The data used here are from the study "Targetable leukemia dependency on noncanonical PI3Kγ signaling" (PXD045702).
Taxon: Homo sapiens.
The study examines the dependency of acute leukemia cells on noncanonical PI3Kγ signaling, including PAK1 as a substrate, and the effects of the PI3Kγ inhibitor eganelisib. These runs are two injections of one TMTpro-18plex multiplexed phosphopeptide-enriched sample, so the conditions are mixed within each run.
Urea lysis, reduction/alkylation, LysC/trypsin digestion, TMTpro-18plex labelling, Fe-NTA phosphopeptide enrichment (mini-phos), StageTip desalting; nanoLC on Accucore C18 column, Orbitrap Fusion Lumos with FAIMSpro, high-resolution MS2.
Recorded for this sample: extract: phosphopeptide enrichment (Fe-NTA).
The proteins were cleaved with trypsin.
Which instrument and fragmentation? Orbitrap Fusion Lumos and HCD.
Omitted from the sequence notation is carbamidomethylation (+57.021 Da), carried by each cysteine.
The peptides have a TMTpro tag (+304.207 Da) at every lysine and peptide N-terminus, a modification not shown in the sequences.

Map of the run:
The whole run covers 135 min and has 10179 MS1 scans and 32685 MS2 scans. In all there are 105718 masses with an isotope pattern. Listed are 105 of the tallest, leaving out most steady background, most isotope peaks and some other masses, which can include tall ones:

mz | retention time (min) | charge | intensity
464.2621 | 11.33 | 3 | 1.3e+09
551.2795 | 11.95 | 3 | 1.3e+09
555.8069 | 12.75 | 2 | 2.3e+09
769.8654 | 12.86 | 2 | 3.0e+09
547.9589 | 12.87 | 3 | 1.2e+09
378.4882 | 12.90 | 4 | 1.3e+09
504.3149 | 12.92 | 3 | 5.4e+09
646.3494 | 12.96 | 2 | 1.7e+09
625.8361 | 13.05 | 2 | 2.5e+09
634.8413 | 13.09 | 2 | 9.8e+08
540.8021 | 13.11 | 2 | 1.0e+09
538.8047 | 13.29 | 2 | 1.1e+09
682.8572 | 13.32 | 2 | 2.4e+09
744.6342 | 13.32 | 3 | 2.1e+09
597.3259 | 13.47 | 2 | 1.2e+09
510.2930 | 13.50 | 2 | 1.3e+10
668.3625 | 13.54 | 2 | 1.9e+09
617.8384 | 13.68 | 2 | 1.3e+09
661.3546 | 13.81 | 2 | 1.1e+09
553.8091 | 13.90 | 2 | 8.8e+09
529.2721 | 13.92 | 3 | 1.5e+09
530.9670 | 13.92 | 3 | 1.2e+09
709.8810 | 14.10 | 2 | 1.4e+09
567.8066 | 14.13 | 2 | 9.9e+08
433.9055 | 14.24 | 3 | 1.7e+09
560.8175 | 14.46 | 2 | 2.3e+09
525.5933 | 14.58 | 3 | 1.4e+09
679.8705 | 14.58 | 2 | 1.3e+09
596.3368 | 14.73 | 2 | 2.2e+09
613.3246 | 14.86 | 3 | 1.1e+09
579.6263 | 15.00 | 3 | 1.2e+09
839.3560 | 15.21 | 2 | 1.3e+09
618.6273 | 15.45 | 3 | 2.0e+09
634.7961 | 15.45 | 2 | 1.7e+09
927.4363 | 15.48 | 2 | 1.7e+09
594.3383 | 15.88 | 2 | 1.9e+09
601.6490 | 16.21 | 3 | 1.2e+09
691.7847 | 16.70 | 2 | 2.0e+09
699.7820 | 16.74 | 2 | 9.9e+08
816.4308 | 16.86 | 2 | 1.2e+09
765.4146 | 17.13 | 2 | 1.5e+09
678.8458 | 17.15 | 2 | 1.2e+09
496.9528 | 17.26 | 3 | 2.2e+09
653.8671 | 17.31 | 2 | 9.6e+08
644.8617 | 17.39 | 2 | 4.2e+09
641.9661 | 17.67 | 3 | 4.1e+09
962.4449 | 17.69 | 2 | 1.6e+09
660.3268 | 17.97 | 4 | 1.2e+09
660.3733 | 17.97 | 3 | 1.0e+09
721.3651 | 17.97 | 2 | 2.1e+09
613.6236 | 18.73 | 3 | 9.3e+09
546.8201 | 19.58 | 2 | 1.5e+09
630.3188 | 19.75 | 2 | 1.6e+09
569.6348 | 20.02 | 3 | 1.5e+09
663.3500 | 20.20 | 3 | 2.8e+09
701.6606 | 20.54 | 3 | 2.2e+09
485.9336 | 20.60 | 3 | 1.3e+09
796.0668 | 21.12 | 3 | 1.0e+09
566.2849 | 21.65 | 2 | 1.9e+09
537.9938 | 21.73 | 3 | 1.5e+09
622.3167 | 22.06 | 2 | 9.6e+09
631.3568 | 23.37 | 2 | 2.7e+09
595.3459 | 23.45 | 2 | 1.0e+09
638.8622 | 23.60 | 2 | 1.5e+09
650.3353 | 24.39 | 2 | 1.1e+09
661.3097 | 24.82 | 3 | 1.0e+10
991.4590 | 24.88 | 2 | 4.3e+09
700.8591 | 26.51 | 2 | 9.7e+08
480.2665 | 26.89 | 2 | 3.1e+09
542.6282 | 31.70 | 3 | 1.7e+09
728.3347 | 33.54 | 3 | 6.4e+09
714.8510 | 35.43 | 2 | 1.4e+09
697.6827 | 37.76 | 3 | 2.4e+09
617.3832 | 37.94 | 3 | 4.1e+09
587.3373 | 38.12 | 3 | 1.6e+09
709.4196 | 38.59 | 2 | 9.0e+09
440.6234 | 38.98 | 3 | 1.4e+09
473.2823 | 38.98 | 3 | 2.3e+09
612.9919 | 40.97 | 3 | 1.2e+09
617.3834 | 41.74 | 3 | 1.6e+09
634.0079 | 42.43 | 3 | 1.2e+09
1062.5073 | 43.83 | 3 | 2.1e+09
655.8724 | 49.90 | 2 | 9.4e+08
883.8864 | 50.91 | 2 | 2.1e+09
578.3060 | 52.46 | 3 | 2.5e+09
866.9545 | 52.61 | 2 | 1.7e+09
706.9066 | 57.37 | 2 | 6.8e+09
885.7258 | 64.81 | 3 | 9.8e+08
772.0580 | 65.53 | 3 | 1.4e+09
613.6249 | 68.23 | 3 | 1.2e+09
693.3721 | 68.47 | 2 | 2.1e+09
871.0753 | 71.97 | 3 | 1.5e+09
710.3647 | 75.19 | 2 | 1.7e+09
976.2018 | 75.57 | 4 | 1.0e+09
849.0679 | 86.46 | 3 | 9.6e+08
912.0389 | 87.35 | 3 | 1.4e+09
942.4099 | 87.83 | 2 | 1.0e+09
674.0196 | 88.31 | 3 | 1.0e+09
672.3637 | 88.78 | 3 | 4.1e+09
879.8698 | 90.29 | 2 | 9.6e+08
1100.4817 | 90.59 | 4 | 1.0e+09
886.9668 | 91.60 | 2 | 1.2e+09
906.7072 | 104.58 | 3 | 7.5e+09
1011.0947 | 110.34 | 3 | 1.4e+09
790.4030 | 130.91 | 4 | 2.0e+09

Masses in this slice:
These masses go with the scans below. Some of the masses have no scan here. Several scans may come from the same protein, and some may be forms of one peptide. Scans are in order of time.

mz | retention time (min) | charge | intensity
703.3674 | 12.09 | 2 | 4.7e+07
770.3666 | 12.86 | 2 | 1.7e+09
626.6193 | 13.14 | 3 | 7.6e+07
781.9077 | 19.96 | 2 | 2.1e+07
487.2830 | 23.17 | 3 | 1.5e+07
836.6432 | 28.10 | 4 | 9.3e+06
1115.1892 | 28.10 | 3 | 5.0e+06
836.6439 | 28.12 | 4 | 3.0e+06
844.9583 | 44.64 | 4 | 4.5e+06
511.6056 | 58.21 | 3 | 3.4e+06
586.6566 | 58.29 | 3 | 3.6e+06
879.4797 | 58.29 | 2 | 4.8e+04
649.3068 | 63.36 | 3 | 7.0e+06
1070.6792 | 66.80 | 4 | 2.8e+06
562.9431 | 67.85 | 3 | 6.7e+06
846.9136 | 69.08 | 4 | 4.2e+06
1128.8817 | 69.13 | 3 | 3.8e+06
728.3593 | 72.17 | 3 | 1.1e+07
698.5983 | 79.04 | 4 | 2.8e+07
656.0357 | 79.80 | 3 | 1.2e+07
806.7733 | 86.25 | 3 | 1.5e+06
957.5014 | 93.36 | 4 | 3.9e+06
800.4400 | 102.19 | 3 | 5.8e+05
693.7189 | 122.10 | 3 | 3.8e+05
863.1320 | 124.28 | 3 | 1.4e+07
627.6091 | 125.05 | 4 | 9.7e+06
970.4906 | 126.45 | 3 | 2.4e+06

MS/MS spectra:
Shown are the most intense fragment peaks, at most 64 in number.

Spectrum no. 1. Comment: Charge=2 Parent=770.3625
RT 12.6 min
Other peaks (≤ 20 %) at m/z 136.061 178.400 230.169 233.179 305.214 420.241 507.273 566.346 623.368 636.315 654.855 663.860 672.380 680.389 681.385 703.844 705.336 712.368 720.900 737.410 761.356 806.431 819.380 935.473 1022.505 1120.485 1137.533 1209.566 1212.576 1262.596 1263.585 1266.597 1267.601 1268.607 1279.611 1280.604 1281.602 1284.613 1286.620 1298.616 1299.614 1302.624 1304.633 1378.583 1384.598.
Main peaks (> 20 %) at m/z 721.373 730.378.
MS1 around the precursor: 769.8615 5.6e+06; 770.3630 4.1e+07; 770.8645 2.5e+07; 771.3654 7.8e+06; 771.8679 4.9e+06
What each peak is:
- y(2) +KD, 566.346
- y(3) +G, 623.368
- y(4) +G, 680.389
- y(5) +G, 737.410
- y(8) +SES(ph), 1120.485
- b(1) +D, 420.241
- b(2) +S, 507.273
- b(3) +E, 636.315
- b(8)++, 703.844
- y(6)-H3PO4, 806.431
- y(7)-H3PO4, 935.473
- y(8)-H3PO4, 1022.505
- b(4)-H3PO4, 705.336
- b(6)-H3PO4, 819.380
- b(8)-H3PO4++, 654.855
- parent-H3PO4++, 721.373
- parent-H2O++, 761.356
- intact tag, 305.214
Best match: DSES(ph)GGGKD
Match confidence: secure, 99%
Other possibilities: nothing close
Protein: Integrin alpha-L (ITGAL, P20701)

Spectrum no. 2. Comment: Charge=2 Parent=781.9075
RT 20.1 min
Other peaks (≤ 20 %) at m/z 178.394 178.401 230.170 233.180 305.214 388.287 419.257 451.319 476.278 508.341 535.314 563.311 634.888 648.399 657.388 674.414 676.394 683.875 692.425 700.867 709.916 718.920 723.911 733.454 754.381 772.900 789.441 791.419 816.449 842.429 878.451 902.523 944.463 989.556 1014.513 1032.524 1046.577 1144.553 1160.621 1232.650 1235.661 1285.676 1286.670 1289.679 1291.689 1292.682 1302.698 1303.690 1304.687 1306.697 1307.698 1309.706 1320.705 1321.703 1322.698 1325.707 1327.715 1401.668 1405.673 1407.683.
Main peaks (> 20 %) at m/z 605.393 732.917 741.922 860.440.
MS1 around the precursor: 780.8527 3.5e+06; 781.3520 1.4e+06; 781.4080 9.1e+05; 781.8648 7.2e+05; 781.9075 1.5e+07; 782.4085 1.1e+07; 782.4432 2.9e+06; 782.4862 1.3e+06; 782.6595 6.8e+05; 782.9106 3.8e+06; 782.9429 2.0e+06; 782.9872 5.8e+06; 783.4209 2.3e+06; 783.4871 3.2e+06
What each peak is:
- y(1) +K, 451.319
- y(2) +G, 508.341
- y(3) +P, 605.393
- y(8), 1144.553
- b(1) +N, 419.257
- b(2) +G, 476.278
- b(3) +S, 563.311
- b(4) +L, 676.394
- b(5) +D, 791.419
- y(4)-H3PO4, 674.414
- y(4)-H2O, 754.381
- y(5)-H3PO4, 789.441
- y(6)-H3PO4, 902.523
- y(7)-H3PO4, 989.556
- y(8)-H3PO4, 1046.577
- b(6)-H3PO4, 860.440
- b(8)-H3PO4, 1014.513
- a(3), 535.314
- a(4), 648.399
- parent-H3PO4++, 732.917
- parent-H2O++, 772.900
- intact tag, 305.214
Best match: NGSLDS(ph)PGK
Match confidence: secure, 99%
Other possibilities: nothing close
Protein: Nuclear migration protein nudC (NUDC, Q9Y266)

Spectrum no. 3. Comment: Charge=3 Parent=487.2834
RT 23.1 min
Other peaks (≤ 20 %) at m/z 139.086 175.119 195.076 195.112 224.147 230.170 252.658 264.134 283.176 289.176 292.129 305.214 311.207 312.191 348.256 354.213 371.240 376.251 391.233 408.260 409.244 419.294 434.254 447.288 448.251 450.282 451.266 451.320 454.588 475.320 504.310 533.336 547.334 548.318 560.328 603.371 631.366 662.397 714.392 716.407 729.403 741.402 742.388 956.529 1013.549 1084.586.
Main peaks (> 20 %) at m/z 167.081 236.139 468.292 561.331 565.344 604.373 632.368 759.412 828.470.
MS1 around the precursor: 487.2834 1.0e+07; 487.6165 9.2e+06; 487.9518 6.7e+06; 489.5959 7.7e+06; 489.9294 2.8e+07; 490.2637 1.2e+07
What each peak is:
- y(1) +R, 175.119
- y(3) +PV, 371.240
- y(4) +P, 468.292
- y(5) +P, 565.344
- y(5)++, 283.176
- y(6) +P, 662.397
- y(8) +PS(-h2o), 828.470
- y(10) +GA, 956.529
- y(11) +G, 1013.549
- y(12) +A, 1084.586
- b(1) +A, 376.251
- b(2) +A, 447.288
- b(3) +G, 504.310
- b(4) +G, 561.331
- b(5) +A, 632.368
- y(3)-NH3, 354.213
- y(4)-H2O, 450.282
- y(4)-NH3, 451.266
- y(5)-NH3, 548.318
- y(7)-NH3, 714.392
- a(1), 348.256
- a(2), 419.294
- a(4), 533.336
- a(5), 604.373
- int PS(-h2o)-CO, 139.086
- int PS(-h2o), 167.081
- int PP, 195.112
- int PS(-h2o)P, 264.134
- int PPPV, 391.233
- intact tag, 305.214
Best match: AAGGAPS(-h2o)PPPPVR
Match confidence: probable, 90%
Other possibilities: nothing close
Protein: TBC1 domain family member 10B (TBC1D10B, Q4KMP7)

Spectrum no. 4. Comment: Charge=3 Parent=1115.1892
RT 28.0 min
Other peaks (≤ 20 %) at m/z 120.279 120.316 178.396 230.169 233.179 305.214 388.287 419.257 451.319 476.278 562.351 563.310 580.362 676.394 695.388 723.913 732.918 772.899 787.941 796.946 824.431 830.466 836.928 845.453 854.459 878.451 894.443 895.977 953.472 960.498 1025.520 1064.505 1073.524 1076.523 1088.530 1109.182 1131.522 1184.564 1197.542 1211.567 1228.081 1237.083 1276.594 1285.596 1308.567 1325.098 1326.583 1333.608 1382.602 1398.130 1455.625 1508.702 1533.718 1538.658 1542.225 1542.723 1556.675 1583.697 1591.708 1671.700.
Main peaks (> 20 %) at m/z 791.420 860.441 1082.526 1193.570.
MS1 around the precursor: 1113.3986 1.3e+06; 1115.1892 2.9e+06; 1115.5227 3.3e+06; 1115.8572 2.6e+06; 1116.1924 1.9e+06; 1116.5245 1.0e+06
Compared with scan 2, this peptide measures about 1780.75 Da heavier. The peaks in common include that scan's b(1), b(2), b(3), b(4), b(5) and y(1).
What each peak is:
- y(1) +K, 451.319
- y(2) +E, 580.362
- y(3) +D, 695.388
- y(4) +E, 824.431
- y(5) +E, 953.472
- y(7) +DE, 1197.542
- y(8) +E, 1326.583
- y(9) +E, 1455.625
- y(10) +T, 1556.675
- y(11) +D, 1671.700
- y(15)++, 1193.570
- b(1) +N, 419.257
- b(2) +G, 476.278
- b(3) +S, 563.310
- b(4) +L, 676.394
- b(5) +D, 791.420
- b(9)++, 772.899
- b(10)++ +Q, 836.928
- b(11)++ +D, 894.443
- b(15)++, 1131.522
- b(18)++ +EEE, 1325.098
- b(19)++ +D, 1382.602
- y(2)-H2O, 562.351
- y(6)-H2O, 1064.505
- y(8)-H2O, 1308.567
- y(10)-H2O, 1538.658
- y(15)-H2O++, 1184.564
- y(16)-H3PO4++, 1228.081
- y(17)-H3PO4++, 1285.596
- b(6)-H3PO4, 860.441
- b(9)-H3PO4++, 723.913
- b(10)-H3PO4++, 787.941
- b(11)-H3PO4++, 845.453
- b(12)-H3PO4++, 895.977
- b(13)-H3PO4++, 960.498
- b(17)-H3PO4++, 1211.567
- b(19)-H3PO4++, 1333.608
- b(20)-H3PO4++, 1398.130
- parent-H2O+++, 1109.182
- int PGKQD, 830.466
- intact tag, 305.214
Best match: NGSLDS(ph)PGKQDTEEDEEEDEK
Match confidence: secure, 99%
Other possibilities: nothing close
Protein: Nuclear migration protein nudC (NUDC, Q9Y266)

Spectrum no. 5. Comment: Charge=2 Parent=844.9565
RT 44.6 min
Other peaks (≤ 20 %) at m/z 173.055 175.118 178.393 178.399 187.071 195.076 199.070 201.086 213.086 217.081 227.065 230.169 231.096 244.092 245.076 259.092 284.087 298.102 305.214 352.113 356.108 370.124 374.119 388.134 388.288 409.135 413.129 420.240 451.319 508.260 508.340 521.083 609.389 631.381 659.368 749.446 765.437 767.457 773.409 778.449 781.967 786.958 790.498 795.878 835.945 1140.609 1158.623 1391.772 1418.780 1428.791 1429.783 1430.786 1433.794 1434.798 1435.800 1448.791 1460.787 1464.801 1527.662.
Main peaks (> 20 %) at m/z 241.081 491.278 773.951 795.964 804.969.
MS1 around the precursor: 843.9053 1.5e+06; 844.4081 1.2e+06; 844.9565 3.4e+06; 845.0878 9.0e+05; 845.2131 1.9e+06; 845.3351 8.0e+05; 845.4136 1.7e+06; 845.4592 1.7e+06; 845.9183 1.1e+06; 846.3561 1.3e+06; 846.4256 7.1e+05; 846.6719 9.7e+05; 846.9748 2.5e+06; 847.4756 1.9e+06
What each peak is:
- y(1) +K, 451.319
- b(3)-H3PO4, 631.381
- b(4)-H3PO4, 778.449
- b(7)-H3PO4, 1140.609
- parent-H3PO4++, 795.964
- parent-H2O++, 835.945
- intact tag, 305.214
Best match: RTS(ph)FSFQK
Match confidence: uncertain, 45%
Other possibilities: RTSFS(ph)FQK [outside chance, 25%]; RT(ph)SFSFQK [outside chance, 20%]
Protein: Target of rapamycin complex 2 subunit MAPKAP1 (MAPKAP1, Q9BPZ7)

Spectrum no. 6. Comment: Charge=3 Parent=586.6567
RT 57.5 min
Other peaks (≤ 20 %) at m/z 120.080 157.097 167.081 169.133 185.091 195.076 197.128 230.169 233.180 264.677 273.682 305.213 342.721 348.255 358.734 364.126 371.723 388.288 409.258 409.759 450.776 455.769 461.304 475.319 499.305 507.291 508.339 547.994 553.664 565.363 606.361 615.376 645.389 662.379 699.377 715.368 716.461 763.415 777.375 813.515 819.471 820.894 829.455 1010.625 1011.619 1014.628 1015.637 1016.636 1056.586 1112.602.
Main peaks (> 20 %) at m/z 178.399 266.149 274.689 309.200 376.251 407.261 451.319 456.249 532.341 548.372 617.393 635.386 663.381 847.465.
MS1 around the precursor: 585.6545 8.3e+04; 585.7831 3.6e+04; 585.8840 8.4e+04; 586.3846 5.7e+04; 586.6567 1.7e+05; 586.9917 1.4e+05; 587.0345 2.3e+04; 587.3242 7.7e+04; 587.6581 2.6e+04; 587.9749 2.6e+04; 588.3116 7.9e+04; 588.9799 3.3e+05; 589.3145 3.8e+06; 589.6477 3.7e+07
What each peak is:
- y(1) +K, 451.319
- y(2) +P, 548.372
- y(2)++, 274.689
- y(3) +S(ph), 715.368
- y(5)++ +PV, 456.249
- b(1) +A, 376.251
- b(2) +V, 475.319
- b(3) +G, 532.341
- b(4) +M, 663.381
- b(6) +PS, 847.465
- y(3)-H3PO4, 617.393
- y(3)-H3PO4++, 309.200
- y(4)-H3PO4, 716.461
- y(4)-H3PO4++, 358.734
- y(5)-H3PO4, 813.515
- y(5)-H3PO4++, 407.261
- y(6)-H3PO4++, 450.776
- y(7)-H3PO4++, 499.305
- b(6)-H2O, 829.455
- b(9)-H3PO4, 1112.602
- a(1), 348.255
- a(4), 635.386
- a(6), 819.471
- int VG, 157.097
- int PS-H2O, 167.081
- int PV-CO, 169.133
- int PS, 185.091
- int PV, 197.128
- int PVS(ph), 364.126
- intact tag, 305.213
Best match: AVGMPSPVS(ph)PK
Match confidence: secure, 99%
Other possibilities: nothing close
Protein: AF4/FMR2 family member 4 (AFF4, Q9UHB7)

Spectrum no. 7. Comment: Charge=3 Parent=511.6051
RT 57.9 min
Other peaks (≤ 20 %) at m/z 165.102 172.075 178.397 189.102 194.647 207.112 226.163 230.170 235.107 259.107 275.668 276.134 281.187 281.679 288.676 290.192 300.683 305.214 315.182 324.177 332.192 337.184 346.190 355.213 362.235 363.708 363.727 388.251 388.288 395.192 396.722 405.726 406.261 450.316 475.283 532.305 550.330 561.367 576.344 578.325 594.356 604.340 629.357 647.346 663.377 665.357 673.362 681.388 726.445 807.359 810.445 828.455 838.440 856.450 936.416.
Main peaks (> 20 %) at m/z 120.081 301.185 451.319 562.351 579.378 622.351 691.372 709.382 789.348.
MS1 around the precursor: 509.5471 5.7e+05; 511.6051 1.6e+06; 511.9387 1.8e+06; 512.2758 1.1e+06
What each peak is:
- y(1) +K, 451.319
- y(1)++, 226.163
- y(2) +Q, 579.378
- y(2)++, 290.192
- y(3) +F, 726.445
- y(3)++, 363.727
- b(1) +T, 406.261
- b(4) +S(ph)FS, 807.359
- y(2)-H2O, 561.367
- y(2)-NH3, 562.351
- y(2)-NH3++, 281.679
- y(3)-NH3++, 355.213
- b(2)-H3PO4, 475.283
- b(3)-H3PO4, 622.351
- b(4)-H3PO4, 709.382
- b(4)-H2O, 789.348
- b(5)-H3PO4, 856.450
- b(5)-H2O, 936.416
- int FS-CO, 207.112
- int FS, 235.107
- int FQ, 276.134
- Imm-F, 120.081
- intact tag, 305.214
Best match: TS(ph)FSFQK
Match confidence: secure, 98%
Other possibilities: nothing close
Protein: Target of rapamycin complex 2 subunit MAPKAP1 (MAPKAP1, Q9BPZ7)

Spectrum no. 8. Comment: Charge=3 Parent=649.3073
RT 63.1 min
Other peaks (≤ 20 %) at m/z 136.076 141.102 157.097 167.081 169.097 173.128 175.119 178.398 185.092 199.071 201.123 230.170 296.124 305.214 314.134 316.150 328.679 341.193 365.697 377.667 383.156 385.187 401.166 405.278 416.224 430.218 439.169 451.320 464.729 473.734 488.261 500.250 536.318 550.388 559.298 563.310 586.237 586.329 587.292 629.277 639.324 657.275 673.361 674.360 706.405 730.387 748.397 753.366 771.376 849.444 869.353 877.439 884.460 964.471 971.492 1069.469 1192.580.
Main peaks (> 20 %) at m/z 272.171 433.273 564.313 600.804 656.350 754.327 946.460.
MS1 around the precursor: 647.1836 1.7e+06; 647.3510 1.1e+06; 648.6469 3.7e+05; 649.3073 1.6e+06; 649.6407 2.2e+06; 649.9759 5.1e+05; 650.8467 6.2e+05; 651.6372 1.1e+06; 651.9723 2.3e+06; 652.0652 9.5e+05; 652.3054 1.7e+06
What each peak is:
- y(1) +R, 175.119
- y(2) +P, 272.171
- y(3) +S(ph), 439.169
- y(4) +F, 586.237
- y(5) +A, 657.275
- y(6) +P, 754.327
- y(6)++, 377.667
- y(7) +D, 869.353
- y(9) +SL, 1069.469
- b(1) +Q, 433.273
- b(2) +M, 564.313
- b(4) +PS, 748.397
- b(5) +E, 877.439
- b(6) +S, 964.471
- b(8) +LD, 1192.580
- y(3)-H3PO4, 341.193
- y(4)-H3PO4, 488.261
- y(5)-H3PO4, 559.298
- y(6)-H3PO4, 656.350
- y(6)-H3PO4++, 328.679
- y(7)-H3PO4, 771.376
- y(8)-H3PO4, 884.460
- y(9)-H3PO4, 971.492
- b(4)-H2O, 730.387
- b(6)-H2O, 946.460
- a(1), 405.278
- a(2), 536.318
- a(5), 849.444
- int PA-CO, 141.102
- int PS-CO, 157.097
- int PS-H2O, 167.081
- int PA, 169.097
- int SL-CO, 173.128
- int PS, 185.092
- int SL, 201.123
- int PSE-H2O, 296.124
- int PSE, 314.134
- int SLD, 316.150
- int PSES, 401.166
- int PSESLD, 629.277
- intact tag, 305.214
Best match: QMPSESLDPAFS(ph)PR
Match confidence: secure, 99%
Other possibilities: nothing close
Protein: BRISC complex subunit Abraxas 2 (ABRAXAS2, Q15018)

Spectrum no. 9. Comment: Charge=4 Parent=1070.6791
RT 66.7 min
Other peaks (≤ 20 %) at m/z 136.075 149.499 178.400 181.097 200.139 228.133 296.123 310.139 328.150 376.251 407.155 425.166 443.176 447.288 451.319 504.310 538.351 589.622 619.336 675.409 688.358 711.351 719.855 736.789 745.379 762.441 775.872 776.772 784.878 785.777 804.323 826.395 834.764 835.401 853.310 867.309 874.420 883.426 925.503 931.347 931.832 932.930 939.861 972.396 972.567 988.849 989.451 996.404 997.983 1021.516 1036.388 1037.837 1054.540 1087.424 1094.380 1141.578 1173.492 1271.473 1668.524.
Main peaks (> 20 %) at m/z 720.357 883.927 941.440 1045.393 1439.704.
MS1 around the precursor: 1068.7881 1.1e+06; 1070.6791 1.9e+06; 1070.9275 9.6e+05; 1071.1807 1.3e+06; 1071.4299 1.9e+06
What each peak is:
- y(1) +K, 451.319
- y(2) +S, 538.351
- y(3) +H, 675.409
- y(4) +S, 762.441
- y(5) +Y, 925.503
- y(6) +E, 1054.540
- y(7) +S, 1141.578
- y(10) +PSN, 1439.704
- y(10)++, 720.357
- y(11)++ +E, 784.878
- y(12)++ +T, 835.401
- y(13)++ +P, 883.927
- y(13)+++, 589.622
- y(14)++ +D, 941.440
- y(15)++ +I, 997.983
- b(1) +A, 376.251
- b(2) +A, 447.288
- b(3) +G, 504.310
- b(4) +D, 619.336
- b(7) +S(ph)GE, 972.396
- b(8) +D, 1087.424
- y(10)-H2O++, 711.351
- y(11)-H2O++, 775.872
- y(12)-H2O++, 826.395
- y(14)-NH3++, 932.930
- b(5)-H3PO4, 688.358
- b(6)-H3PO4, 745.379
- b(7)-H3PO4, 874.420
- b(8)-H3PO4, 989.451
- b(10)-H3PO4, 1271.473
- b(13)-H3PO4, 1668.524
- int NL-CO, 200.139
- int NL, 228.133
- int PTE-H2O, 310.139
- int PTE, 328.150
- int YEN, 407.155
- int DPTE, 443.176
- Imm-Y, 136.075
Best match: AAGDS(ph)GEDS(ph)DDS(ph)DYENLIDPTEPSNSEYSHSK
Match confidence: probable, 95%
Other possibilities: nothing close
Protein: BRISC complex subunit Abraxas 2 (ABRAXAS2, Q15018)

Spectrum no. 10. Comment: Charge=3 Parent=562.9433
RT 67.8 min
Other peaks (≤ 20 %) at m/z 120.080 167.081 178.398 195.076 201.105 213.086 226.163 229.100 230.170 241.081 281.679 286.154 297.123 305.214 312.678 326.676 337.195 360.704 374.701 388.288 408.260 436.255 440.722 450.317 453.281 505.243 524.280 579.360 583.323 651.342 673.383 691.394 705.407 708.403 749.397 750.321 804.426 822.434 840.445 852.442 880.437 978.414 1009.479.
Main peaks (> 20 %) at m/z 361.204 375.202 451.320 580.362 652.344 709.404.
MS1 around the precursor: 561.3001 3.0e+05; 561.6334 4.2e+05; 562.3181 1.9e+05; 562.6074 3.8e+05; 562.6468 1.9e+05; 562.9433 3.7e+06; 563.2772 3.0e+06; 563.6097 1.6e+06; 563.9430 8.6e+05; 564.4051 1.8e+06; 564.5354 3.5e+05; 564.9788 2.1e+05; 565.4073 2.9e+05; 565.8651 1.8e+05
What each peak is:
- y(1) +K, 451.320
- y(1)++, 226.163
- y(2) +E, 580.362
- y(3) +E, 709.404
- y(4) +M, 840.445
- b(1) +M, 436.255
- b(2) +F, 583.323
- b(3) +S(ph), 750.321
- b(5) +PM, 978.414
- y(2)-H2O++, 281.679
- y(3)-H2O, 691.394
- y(4)-H2O, 822.434
- b(3)-H3PO4, 652.344
- b(4)-H3PO4, 749.397
- b(5)-H3PO4, 880.437
- b(6)-H3PO4, 1009.479
- a(1), 408.260
- int PM-CO, 201.105
- int PM, 229.100
- Imm-F, 120.080
- intact tag, 305.214
Best match: MFS(ph)PMEEK
Match confidence: secure, 99%
Other possibilities: nothing close
Protein: AF4/FMR2 family member 4 (AFF4, Q9UHB7)

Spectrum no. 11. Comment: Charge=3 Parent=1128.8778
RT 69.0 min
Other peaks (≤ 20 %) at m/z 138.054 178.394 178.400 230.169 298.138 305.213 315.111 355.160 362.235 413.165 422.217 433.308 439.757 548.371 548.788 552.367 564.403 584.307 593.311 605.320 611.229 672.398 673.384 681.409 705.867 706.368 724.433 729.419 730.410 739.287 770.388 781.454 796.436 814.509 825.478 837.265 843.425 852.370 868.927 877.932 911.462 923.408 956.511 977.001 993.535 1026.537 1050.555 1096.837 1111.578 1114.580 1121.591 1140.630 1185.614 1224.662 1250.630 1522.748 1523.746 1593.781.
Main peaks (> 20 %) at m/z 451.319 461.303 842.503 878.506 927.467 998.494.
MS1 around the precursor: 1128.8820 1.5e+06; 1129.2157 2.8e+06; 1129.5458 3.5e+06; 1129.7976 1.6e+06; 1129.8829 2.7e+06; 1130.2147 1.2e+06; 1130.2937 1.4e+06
What each peak is:
- y(1) +K, 451.319
- y(2) +L, 564.403
- y(3) +C, 724.433
- y(4) +G, 781.454
- y(5) +P, 878.506
- y(5)++, 439.757
- y(6) +D, 993.535
- y(7) +G, 1050.555
- y(8) +A, 1121.591
- y(9) +E, 1250.630
- y(12) +SGQ, 1522.748
- y(13) +A, 1593.781
- b(1) +G, 362.235
- b(2) +V, 461.303
- b(4) +PN, 672.398
- b(5) +G, 729.419
- b(6) +I, 842.503
- b(6)-NH3, 825.478
- a(2), 433.308
- a(6), 814.509
- int PAE, 298.138
- int PGC, 315.111
- int PAED, 413.165
- intact tag, 305.213
- y(12) isotope, 1523.746
Best match: GVPNGIPAEDS(ph)EQLASGQEAGDPGCLK
Match confidence: secure, 98%
Other possibilities: nothing close
Protein: Integrin alpha-L (ITGAL, P20701)

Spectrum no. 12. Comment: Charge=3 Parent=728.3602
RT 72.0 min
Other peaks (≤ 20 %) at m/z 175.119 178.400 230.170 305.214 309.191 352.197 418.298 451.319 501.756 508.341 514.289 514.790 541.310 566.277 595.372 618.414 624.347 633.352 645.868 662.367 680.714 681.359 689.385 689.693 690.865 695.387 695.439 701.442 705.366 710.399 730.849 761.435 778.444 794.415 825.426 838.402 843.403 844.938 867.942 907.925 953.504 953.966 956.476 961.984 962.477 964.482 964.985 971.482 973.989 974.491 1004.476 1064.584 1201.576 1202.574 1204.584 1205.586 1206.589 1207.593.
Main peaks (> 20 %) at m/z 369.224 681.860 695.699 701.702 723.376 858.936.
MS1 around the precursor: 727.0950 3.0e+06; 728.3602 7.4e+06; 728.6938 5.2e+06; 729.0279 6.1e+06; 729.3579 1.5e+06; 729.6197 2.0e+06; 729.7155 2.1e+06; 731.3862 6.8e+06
What each peak is:
- y(1) +R, 175.119
- y(3) +PP, 369.224
- y(7), 723.376
- y(8) +D, 838.402
- b(1) +L, 418.298
- b(3) +SL, 618.414
- b(4) +C, 778.444
- b(6)++ +FR, 541.310
- b(9)++ +PS(ph)D, 730.849
- b(12)++ +PGA, 843.403
- b(13)++ +E, 907.925
- y(3)-NH3, 352.197
- y(7)-H2O, 705.366
- y(10)-H3PO4, 1004.476
- b(6)-NH3, 1064.584
- b(8)-H3PO4++, 624.347
- b(9)-H3PO4++, 681.860
- b(12)-H3PO4++, 794.415
- b(13)-H3PO4++, 858.936
- parent-H3PO4+++, 695.699
- intact tag, 305.214
Best match: LSLCFRPS(ph)DPGAEPPR
Match confidence: secure, 99%
Other possibilities: nothing close
Protein: Fasciculation and elongation protein zeta-2 (FEZ2, Q9UHY8)

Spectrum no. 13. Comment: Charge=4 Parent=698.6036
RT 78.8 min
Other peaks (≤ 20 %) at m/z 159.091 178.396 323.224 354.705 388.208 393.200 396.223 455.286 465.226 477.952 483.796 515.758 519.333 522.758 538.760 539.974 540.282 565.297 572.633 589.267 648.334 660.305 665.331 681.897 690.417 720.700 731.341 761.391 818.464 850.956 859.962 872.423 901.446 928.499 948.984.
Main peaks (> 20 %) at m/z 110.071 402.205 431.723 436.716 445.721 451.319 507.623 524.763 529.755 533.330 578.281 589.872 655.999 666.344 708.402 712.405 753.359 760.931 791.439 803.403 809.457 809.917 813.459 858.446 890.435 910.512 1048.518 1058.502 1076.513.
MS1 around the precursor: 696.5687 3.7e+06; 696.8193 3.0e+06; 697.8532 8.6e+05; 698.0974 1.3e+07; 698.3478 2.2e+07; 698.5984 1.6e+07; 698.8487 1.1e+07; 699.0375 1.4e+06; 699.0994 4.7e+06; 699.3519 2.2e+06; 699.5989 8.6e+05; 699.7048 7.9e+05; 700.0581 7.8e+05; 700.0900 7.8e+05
What each peak is:
- y(1) +K, 451.319
- y(3) +PC, 708.402
- y(3)++, 354.705
- y(10)++, 761.391
- y(11)++ +P, 809.917
- y(11)+++, 540.282
- y(12)++ +P, 858.446
- y(12)+++, 572.633
- b(2) +EM, 565.297
- b(3) +T, 666.344
- b(4) +H, 803.403
- b(4)++, 402.205
- b(5) +S, 890.435
- b(5)++, 445.721
- b(6) +W, 1076.513
- b(6)++, 538.760
- y(4)-H3PO4, 791.439
- y(4)-H3PO4++, 396.223
- y(5)-H3PO4, 928.499
- y(10)-H3PO4++, 712.405
- y(11)-H3PO4++, 760.931
- y(12)-H3PO4++, 809.457
- b(3)-H2O, 648.334
- b(4)-H2O++, 393.200
- b(5)-H2O, 872.423
- b(5)-H2O++, 436.716
- b(6)-H2O, 1058.502
- b(6)-H2O++, 529.755
- b(7)-H2O++, 578.281
- a(6), 1048.518
- Imm-H, 110.071
- Imm-W, 159.091
Best match: EMTHSWPPPLTAIHT(ph)PCK
Match confidence: secure, 98%
Other possibilities: nothing close
Protein: AF4/FMR2 family member 4 (AFF4, Q9UHB7)

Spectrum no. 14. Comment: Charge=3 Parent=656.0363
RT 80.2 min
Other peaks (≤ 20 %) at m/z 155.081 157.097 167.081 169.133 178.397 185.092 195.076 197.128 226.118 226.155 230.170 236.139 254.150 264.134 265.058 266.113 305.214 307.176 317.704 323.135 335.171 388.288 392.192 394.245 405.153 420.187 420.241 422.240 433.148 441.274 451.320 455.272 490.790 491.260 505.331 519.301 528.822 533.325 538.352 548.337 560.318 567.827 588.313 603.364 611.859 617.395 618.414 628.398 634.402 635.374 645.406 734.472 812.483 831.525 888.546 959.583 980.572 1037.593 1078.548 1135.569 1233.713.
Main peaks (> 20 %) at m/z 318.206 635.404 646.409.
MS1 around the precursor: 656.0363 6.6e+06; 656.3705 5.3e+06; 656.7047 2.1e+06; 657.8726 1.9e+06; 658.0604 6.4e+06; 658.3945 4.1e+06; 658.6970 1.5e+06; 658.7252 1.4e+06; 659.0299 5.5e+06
What each peak is:
- y(1) +K, 451.320
- y(2) +S, 538.352
- y(3) +P, 635.404
- y(3)++, 318.206
- y(4) +V, 734.472
- y(5) +P, 831.525
- y(6) +G, 888.546
- y(7) +A, 959.583
- y(8)++ +P, 528.822
- b(1) +D, 420.241
- b(2) +L, 533.325
- b(3) +L, 646.409
- b(7), 1078.548
- b(8) +G, 1135.569
- y(3)-H2O, 617.395
- y(10)-H3PO4++, 611.859
- b(3)-H2O, 628.398
- b(5)-H3PO4, 812.483
- b(7)-H3PO4, 980.572
- b(8)-H3PO4, 1037.593
- b(10)-H3PO4, 1233.713
- a(2), 505.331
- a(3), 618.414
- int GP, 155.081
- int PS-CO, 157.097
- int PS-H2O, 167.081
- int PV-CO, 169.133
- int PS, 185.092
- int PV, 197.128
- int PAG, 226.118
- int GPV, 254.150
- int PS(ph), 265.058
- int PAGPV, 422.240
- int PS(ph)PA, 433.148
- intact tag, 305.214
Best match: DLLPS(ph)PAGPVPSK
Match confidence: secure, 99%
Other possibilities: nothing close
Protein: AF4/FMR2 family member 4 (AFF4, Q9UHB7)

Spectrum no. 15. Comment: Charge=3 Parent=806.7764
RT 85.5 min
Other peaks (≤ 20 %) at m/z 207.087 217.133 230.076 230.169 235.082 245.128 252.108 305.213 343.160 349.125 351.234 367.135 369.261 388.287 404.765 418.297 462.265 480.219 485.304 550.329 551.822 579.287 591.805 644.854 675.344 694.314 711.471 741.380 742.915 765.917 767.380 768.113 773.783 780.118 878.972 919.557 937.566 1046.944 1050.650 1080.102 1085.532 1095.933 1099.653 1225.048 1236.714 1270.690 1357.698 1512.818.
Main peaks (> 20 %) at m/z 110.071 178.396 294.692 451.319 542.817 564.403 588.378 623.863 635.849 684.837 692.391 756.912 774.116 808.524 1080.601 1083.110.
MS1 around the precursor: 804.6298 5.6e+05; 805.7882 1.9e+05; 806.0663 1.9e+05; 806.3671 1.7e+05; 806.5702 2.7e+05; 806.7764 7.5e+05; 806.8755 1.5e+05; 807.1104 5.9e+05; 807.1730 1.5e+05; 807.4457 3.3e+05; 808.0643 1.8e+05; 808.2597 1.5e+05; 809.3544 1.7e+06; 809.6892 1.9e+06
What each peak is:
- y(1) +K, 451.319
- y(2) +L, 564.403
- y(3) +F, 711.471
- y(4) +P, 808.524
- y(4)++, 404.765
- y(5) +E, 937.566
- y(6) +I, 1050.650
- y(8) +AD, 1236.714
- b(1)++ +K, 369.261
- b(4)++ +YS(ph)D, 591.805
- b(6)++ +AD, 684.837
- b(7)++ +I, 741.380
- y(5)-H2O, 919.557
- b(3)-H3PO4++, 485.304
- b(4)-H3PO4++, 542.817
- b(6)-H3PO4, 1270.690
- b(6)-H3PO4++, 635.849
- b(7)-H3PO4++, 692.391
- b(8)-H3PO4, 1512.818
- b(8)-H3PO4++, 756.912
- b(10)-H3PO4++, 878.972
- parent-H3PO4+++, 774.116
- int PF-CO, 217.133
- int PF, 245.128
- intact tag, 305.213
Best match: KYS(ph)DADIEPFLK
Match confidence: secure, 99%
Other possibilities: nothing close
Protein: Cytoskeleton-associated protein 5 (CKAP5, Q14008)

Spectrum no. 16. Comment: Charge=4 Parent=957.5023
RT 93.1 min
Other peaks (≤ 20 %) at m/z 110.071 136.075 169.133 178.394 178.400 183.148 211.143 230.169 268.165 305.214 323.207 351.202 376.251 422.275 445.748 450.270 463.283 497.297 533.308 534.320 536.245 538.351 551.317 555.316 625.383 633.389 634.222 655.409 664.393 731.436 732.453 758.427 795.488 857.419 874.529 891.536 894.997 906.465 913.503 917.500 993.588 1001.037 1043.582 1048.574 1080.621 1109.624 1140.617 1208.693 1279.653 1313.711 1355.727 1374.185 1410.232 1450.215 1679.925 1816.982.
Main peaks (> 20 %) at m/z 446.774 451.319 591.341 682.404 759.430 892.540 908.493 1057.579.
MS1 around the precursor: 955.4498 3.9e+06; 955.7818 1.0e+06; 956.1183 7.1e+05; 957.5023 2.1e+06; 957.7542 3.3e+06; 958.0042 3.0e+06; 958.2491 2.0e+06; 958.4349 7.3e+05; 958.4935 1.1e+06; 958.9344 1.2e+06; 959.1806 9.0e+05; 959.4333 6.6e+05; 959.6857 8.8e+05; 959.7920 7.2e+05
What each peak is:
- y(1) +K, 451.319
- y(2) +S, 538.351
- y(3) +S, 625.383
- y(4) +G, 682.404
- y(5) +L, 795.488
- y(6) +P, 892.540
- y(6)++, 446.774
- y(7) +T, 993.588
- y(7)++, 497.297
- y(8) +S, 1080.621
- y(14)++, 857.419
- b(1) +A, 376.251
- b(2) +S, 463.283
- b(3) +A, 534.320
- b(4) +G, 591.341
- b(6) +PA, 759.430
- b(8) +PG, 913.503
- b(10) +PV, 1109.624
- b(11) +V, 1208.693
- b(16), 1679.925
- b(17) +H, 1816.982
- b(19)++ +PS, 1001.037
- b(20)++ +L, 1057.579
- b(26)++, 1374.185
- y(4)-H2O, 664.393
- y(6)-H2O, 874.529
- y(16)-H3PO4++, 908.493
- b(20)-H2O++, 1048.574
- b(22)-H3PO4++, 1140.617
- b(24)-H2O++, 1279.653
- a(6), 731.436
- int LP-CO, 183.148
- int LP, 211.143
- int PLG, 268.165
- int PGPV, 351.202
- int PGPVV, 450.270
- int PGPVVT, 551.317
- int PS(ph)PTGN, 634.222
- Imm-H, 110.071
- intact tag, 305.214
Best match: ASAGPAPGPVVTAEGLHPSLPS(ph)PTGNSTPLGSSK
Match confidence: probable, 95%
Other possibilities: nothing close
Protein: TBC1 domain family member 10B (TBC1D10B, Q4KMP7)

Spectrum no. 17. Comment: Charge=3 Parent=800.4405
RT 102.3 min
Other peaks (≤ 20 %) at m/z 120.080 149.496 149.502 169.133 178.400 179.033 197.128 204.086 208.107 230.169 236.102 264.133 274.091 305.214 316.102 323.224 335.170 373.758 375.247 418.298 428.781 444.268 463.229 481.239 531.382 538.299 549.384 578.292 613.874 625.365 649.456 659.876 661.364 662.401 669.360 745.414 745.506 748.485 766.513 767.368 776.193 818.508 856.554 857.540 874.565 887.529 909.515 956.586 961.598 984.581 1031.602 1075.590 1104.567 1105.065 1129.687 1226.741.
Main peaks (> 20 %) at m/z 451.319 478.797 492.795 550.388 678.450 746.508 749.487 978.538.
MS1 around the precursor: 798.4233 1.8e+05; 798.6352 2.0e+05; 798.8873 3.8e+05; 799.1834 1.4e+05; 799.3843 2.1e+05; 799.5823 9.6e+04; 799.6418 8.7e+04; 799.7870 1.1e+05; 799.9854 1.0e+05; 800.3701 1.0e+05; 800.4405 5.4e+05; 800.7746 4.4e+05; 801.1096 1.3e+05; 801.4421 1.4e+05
What each peak is:
- y(1) +K, 451.319
- y(2) +V, 550.388
- y(3) +V, 649.456
- y(4) +P, 746.508
- y(4)++, 373.758
- y(5) +Q, 874.565
- y(6) +S, 961.598
- y(8) +PA, 1129.687
- y(9) +P, 1226.741
- y(9)++, 613.874
- y(10)++ +P, 662.401
- b(1) +L, 418.298
- b(2) +L, 531.382
- b(3) +F, 678.450
- b(4) +A, 749.487
- b(5) +C, 909.515
- y(5)-NH3, 857.540
- b(6)-H3PO4, 978.538
- b(7)-H3PO4, 1075.590
- int PV-CO, 169.133
- int PV, 197.128
- int PPASQ, 481.239
- int PPPASQ, 578.292
- Imm-F, 120.080
- intact tag, 305.214
Best match: LLFACS(ph)PPPASQPVVK
Match confidence: secure, 99%
Other possibilities: nothing close
Protein: M-phase inducer phosphatase 1 (CDC25A, P30304)

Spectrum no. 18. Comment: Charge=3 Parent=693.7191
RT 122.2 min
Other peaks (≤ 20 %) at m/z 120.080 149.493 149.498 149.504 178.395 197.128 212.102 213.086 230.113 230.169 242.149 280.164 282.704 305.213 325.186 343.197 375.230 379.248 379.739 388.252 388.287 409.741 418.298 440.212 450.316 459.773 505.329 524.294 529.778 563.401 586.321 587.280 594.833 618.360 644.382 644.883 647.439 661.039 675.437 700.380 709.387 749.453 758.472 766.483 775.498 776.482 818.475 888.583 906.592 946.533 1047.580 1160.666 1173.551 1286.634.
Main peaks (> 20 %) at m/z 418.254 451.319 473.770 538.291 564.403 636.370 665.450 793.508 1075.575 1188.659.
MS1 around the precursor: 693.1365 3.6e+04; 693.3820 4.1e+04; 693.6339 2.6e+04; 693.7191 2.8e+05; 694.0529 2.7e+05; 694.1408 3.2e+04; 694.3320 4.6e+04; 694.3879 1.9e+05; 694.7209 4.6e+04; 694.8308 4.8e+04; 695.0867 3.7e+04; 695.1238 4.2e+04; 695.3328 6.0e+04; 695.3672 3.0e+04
What each peak is:
- y(1) +K, 451.319
- y(2) +L, 564.403
- y(2)++, 282.704
- y(3) +T, 665.450
- y(4) +Q, 793.508
- y(5) +I, 906.592
- b(1) +L, 418.298
- b(2) +S, 505.329
- b(3) +M, 636.370
- b(4) +L, 749.453
- b(7) +S(ph)QE, 1173.551
- b(8) +I, 1286.634
- y(3)-H2O, 647.439
- y(4)-H2O, 775.498
- y(4)-NH3, 776.482
- y(4)-H2O++, 388.252
- y(5)-H2O, 888.583
- b(3)-H2O, 618.360
- b(5)-H3PO4, 818.475
- b(6)-H3PO4, 946.533
- b(7)-H3PO4, 1075.575
- b(8)-H3PO4, 1188.659
- int QT-H2O, 212.102
- int QT, 230.113
- int IQ, 242.149
- int IQT-H2O, 325.186
- int IQT, 343.197
- intact tag, 305.213
Best match: LSMLS(ph)QEIQTLK
Match confidence: secure, 99%
Other possibilities: nothing close
Protein: Fasciculation and elongation protein zeta-2 (FEZ2, Q9UHY8)

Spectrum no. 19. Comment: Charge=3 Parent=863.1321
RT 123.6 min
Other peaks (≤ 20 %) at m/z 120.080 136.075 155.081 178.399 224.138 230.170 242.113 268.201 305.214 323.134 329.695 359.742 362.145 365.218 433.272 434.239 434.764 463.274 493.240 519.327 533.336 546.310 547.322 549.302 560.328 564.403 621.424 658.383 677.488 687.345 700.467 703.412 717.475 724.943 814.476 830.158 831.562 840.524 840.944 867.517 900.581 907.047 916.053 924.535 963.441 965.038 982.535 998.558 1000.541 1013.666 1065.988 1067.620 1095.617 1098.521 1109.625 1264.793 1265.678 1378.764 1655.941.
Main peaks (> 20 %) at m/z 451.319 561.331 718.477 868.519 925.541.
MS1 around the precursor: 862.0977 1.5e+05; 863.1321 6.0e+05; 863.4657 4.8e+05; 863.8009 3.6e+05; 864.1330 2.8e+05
What each peak is:
- y(1) +K, 451.319
- y(2) +L, 564.403
- y(3) +G, 621.424
- y(4) +P, 718.477
- y(4)++, 359.742
- y(5) +L, 831.562
- y(6) +S(ph), 998.558
- b(1) +Q, 433.272
- b(2) +Q, 561.331
- b(3) +P, 658.383
- b(5) +PL, 868.519
- b(6) +G, 925.541
- b(8) +PS, 1109.625
- y(4)-H2O, 700.467
- y(6)-H3PO4, 900.581
- y(7)-H3PO4, 1013.666
- y(7)-H2O++, 547.322
- y(16)-H3PO4++, 965.038
- b(10)-H3PO4, 1265.678
- b(11)-H3PO4, 1378.764
- a(2), 533.336
- a(5), 840.524
- int GP, 155.081
- int GPS, 242.113
- int PPLG, 365.218
- int PPLGPS, 549.302
- intact tag, 305.214
Best match: QQPPLGPSSS(ph)LLS(ph)LPGLK
Match confidence: uncertain, 45%
Other possibilities: QQPPLGPSS(ph)SLLS(ph)LPGLK [outside chance, 30%]; QQPPLGPS(ph)SSLLS(ph)LPGLK [outside chance, 20%]
Protein: TBC1 domain family member 10B (TBC1D10B, Q4KMP7)

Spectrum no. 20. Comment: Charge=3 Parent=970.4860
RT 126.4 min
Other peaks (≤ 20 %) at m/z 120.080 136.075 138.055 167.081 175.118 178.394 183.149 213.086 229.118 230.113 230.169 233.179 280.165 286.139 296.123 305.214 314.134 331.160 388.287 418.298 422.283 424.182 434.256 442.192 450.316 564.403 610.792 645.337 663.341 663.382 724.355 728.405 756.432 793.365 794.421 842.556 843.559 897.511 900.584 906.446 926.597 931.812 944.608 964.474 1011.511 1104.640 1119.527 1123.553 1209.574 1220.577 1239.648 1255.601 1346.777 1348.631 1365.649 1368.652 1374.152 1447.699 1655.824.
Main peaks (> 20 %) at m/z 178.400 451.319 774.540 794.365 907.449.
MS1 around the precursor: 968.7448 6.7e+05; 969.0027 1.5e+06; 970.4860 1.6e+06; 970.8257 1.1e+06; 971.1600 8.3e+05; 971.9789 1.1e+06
What each peak is:
- y(1) +K, 451.319
- y(2) +L, 564.403
- y(4) +PL, 774.540
- b(1) +E, 434.256
- b(4) +MND, 794.365
- b(5) +L, 907.449
- b(7) +PD, 1119.527
- b(8) +T, 1220.577
- b(9) +Q, 1348.631
- b(10) +V, 1447.699
- y(5)-H3PO4, 843.559
- y(5)-H3PO4++, 422.283
- y(6)-H3PO4, 944.608
- y(7)-H3PO4, 1104.640
- int PD, 213.086
- int DL, 229.118
- int TQ, 230.113
- int PDT-H2O, 296.123
- int PDT, 314.134
- int PDTQ, 442.192
- Imm-F, 120.080
- intact tag, 305.214
Best match: EMNDLPDTQVFICTS(ph)PLLK
Match confidence: probable, 90%
Other possibilities: nothing close
Protein: 5'(3')-deoxyribonucleotidase, cytosolic type (NT5C, Q8TCD5)

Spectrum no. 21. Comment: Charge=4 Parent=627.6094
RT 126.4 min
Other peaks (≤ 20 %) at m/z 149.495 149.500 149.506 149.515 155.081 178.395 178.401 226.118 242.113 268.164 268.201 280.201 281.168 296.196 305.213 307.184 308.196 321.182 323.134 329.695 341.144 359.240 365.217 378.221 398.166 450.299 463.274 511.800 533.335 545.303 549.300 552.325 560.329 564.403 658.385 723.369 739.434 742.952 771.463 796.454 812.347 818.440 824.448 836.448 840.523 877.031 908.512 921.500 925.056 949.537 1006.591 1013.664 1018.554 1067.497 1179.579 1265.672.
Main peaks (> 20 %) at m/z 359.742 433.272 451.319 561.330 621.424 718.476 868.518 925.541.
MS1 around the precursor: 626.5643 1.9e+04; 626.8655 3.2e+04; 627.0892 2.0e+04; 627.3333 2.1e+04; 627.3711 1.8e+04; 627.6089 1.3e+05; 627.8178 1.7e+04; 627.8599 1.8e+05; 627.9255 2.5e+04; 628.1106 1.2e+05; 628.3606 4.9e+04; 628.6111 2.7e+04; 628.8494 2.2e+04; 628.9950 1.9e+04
What each peak is:
- y(1) +K, 451.319
- y(2) +L, 564.403
- y(3) +G, 621.424
- y(4) +P, 718.476
- y(4)++, 359.742
- b(1) +Q, 433.272
- b(2) +Q, 561.330
- b(3) +P, 658.385
- b(5) +PL, 868.518
- b(6) +G, 925.541
- y(7)-H3PO4, 1013.664
- y(12)-H3PO4++, 742.952
- y(13)-H3PO4++, 771.463
- y(16)-H3PO4++, 925.056
- b(6)-NH3, 908.512
- b(10)-H2O, 1265.672
- a(2), 533.335
- a(5), 840.523
- int GP, 155.081
- int QP, 226.118
- int GPS, 242.113
- int PLG, 268.164
- int PPL, 308.196
- int PPLG, 365.217
- int PPLGPS, 549.300
- intact tag, 305.213
Best match: QQPPLGPSSSLLS(ph)LPGLK
Match confidence: uncertain, 60%
Other possibilities: QQPPLGPS(ph)SSLLSLPGLK [outside chance, 15%]; QQPPLGPSSS(ph)LLSLPGLK [outside chance, 15%]; QQPPLGPSS(ph)SLLSLPGLK [outside chance, 10%]
Protein: TBC1 domain family member 10B (TBC1D10B, Q4KMP7)

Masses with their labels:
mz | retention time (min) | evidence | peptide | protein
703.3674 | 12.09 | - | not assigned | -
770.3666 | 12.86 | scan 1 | DSES(ph)GGGKD | ITGAL
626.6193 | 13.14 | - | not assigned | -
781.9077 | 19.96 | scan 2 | NGSLDS(ph)PGK | NUDC
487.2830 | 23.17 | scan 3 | AAGGAPS(-h2o)PPPPVR | TBC1D10B
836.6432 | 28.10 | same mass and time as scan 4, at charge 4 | NGSLDS(ph)PGKQDTEEDEEEDEK | NUDC
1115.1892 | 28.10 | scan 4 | NGSLDS(ph)PGKQDTEEDEEEDEK | NUDC
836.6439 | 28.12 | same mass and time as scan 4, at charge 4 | NGSLDS(ph)PGKQDTEEDEEEDEK | NUDC
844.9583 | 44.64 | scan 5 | RTS(ph)FSFQK (site uncertain) | MAPKAP1
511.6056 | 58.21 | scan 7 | TS(ph)FSFQK | MAPKAP1
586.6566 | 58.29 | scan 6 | AVGMPSPVS(ph)PK | AFF4
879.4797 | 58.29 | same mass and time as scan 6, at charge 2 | AVGMPSPVS(ph)PK | AFF4
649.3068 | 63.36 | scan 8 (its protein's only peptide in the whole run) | QMPSESLDPAFS(ph)PR | ABRAXAS2 (rests on one peptide)
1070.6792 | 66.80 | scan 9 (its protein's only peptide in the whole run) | AAGDS(ph)GEDS(ph)DDS(ph)DYENLIDPTEPSNSEYSHSK | ABRAXAS2 (rests on one peptide)
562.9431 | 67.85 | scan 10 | MFS(ph)PMEEK | AFF4
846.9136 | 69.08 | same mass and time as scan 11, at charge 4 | GVPNGIPAEDS(ph)EQLASGQEAGDPGCLK | ITGAL
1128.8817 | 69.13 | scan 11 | GVPNGIPAEDS(ph)EQLASGQEAGDPGCLK | ITGAL
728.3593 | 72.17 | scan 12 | LSLCFRPS(ph)DPGAEPPR | FEZ2
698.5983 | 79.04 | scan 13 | EMTHSWPPPLTAIHT(ph)PCK | AFF4
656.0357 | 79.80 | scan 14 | DLLPS(ph)PAGPVPSK | AFF4
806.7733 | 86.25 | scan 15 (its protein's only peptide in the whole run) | KYS(ph)DADIEPFLK | CKAP5 (rests on one peptide)
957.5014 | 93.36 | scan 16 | ASAGPAPGPVVTAEGLHPSLPS(ph)PTGNSTPLGSSK | TBC1D10B
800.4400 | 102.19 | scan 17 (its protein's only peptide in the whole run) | LLFACS(ph)PPPASQPVVK | CDC25A (rests on one peptide)
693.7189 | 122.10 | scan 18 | LSMLS(ph)QEIQTLK | FEZ2
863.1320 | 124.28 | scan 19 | QQPPLGPSSS(ph)LLS(ph)LPGLK (site uncertain) | TBC1D10B
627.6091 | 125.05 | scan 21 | QQPPLGPSSSLLS(ph)LPGLK (site uncertain) | TBC1D10B
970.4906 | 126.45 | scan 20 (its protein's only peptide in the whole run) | EMNDLPDTQVFICTS(ph)PLLK | NT5C (rests on one peptide)

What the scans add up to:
- Scans 1 and 11: 2 peptides of Integrin alpha-L (ITGAL, P20701). These scans cover residues 1130-1156 and 1162-1170 of its 1170 residues.
- Scans 2 and 4: 2 peptides of Nuclear migration protein nudC (NUDC, Q9Y266). These scans cover residues 134-154 of its 331 residues.
- Scans 3, 16, 19 and 21: 3 peptides of TBC1 domain family member 10B (TBC1D10B, Q4KMP7). These scans cover residues 649-666, 672-684 and 686-719 of its 808 residues.
- Scans 5 and 7: 2 peptides of Target of rapamycin complex 2 subunit MAPKAP1 (MAPKAP1, Q9BPZ7). These scans cover residues 508-515 of its 522 residues.
- Scans 6, 10, 13 and 14: 4 peptides of AF4/FMR2 family member 4 (AFF4, Q9UHB7). These scans cover residues 322-339, 692-699, 810-822 and 1050-1060 of its 1163 residues.
- Scans 8 and 9: 2 peptides of BRISC complex subunit Abraxas 2 (ABRAXAS2, Q15018). These scans cover residues 269-282 and 364-395 of its 415 residues.
- Scans 12 and 18: 2 peptides of Fasciculation and elongation protein zeta-2 (FEZ2, Q9UHY8). These scans cover residues 58-73 and 191-202 of its 353 residues.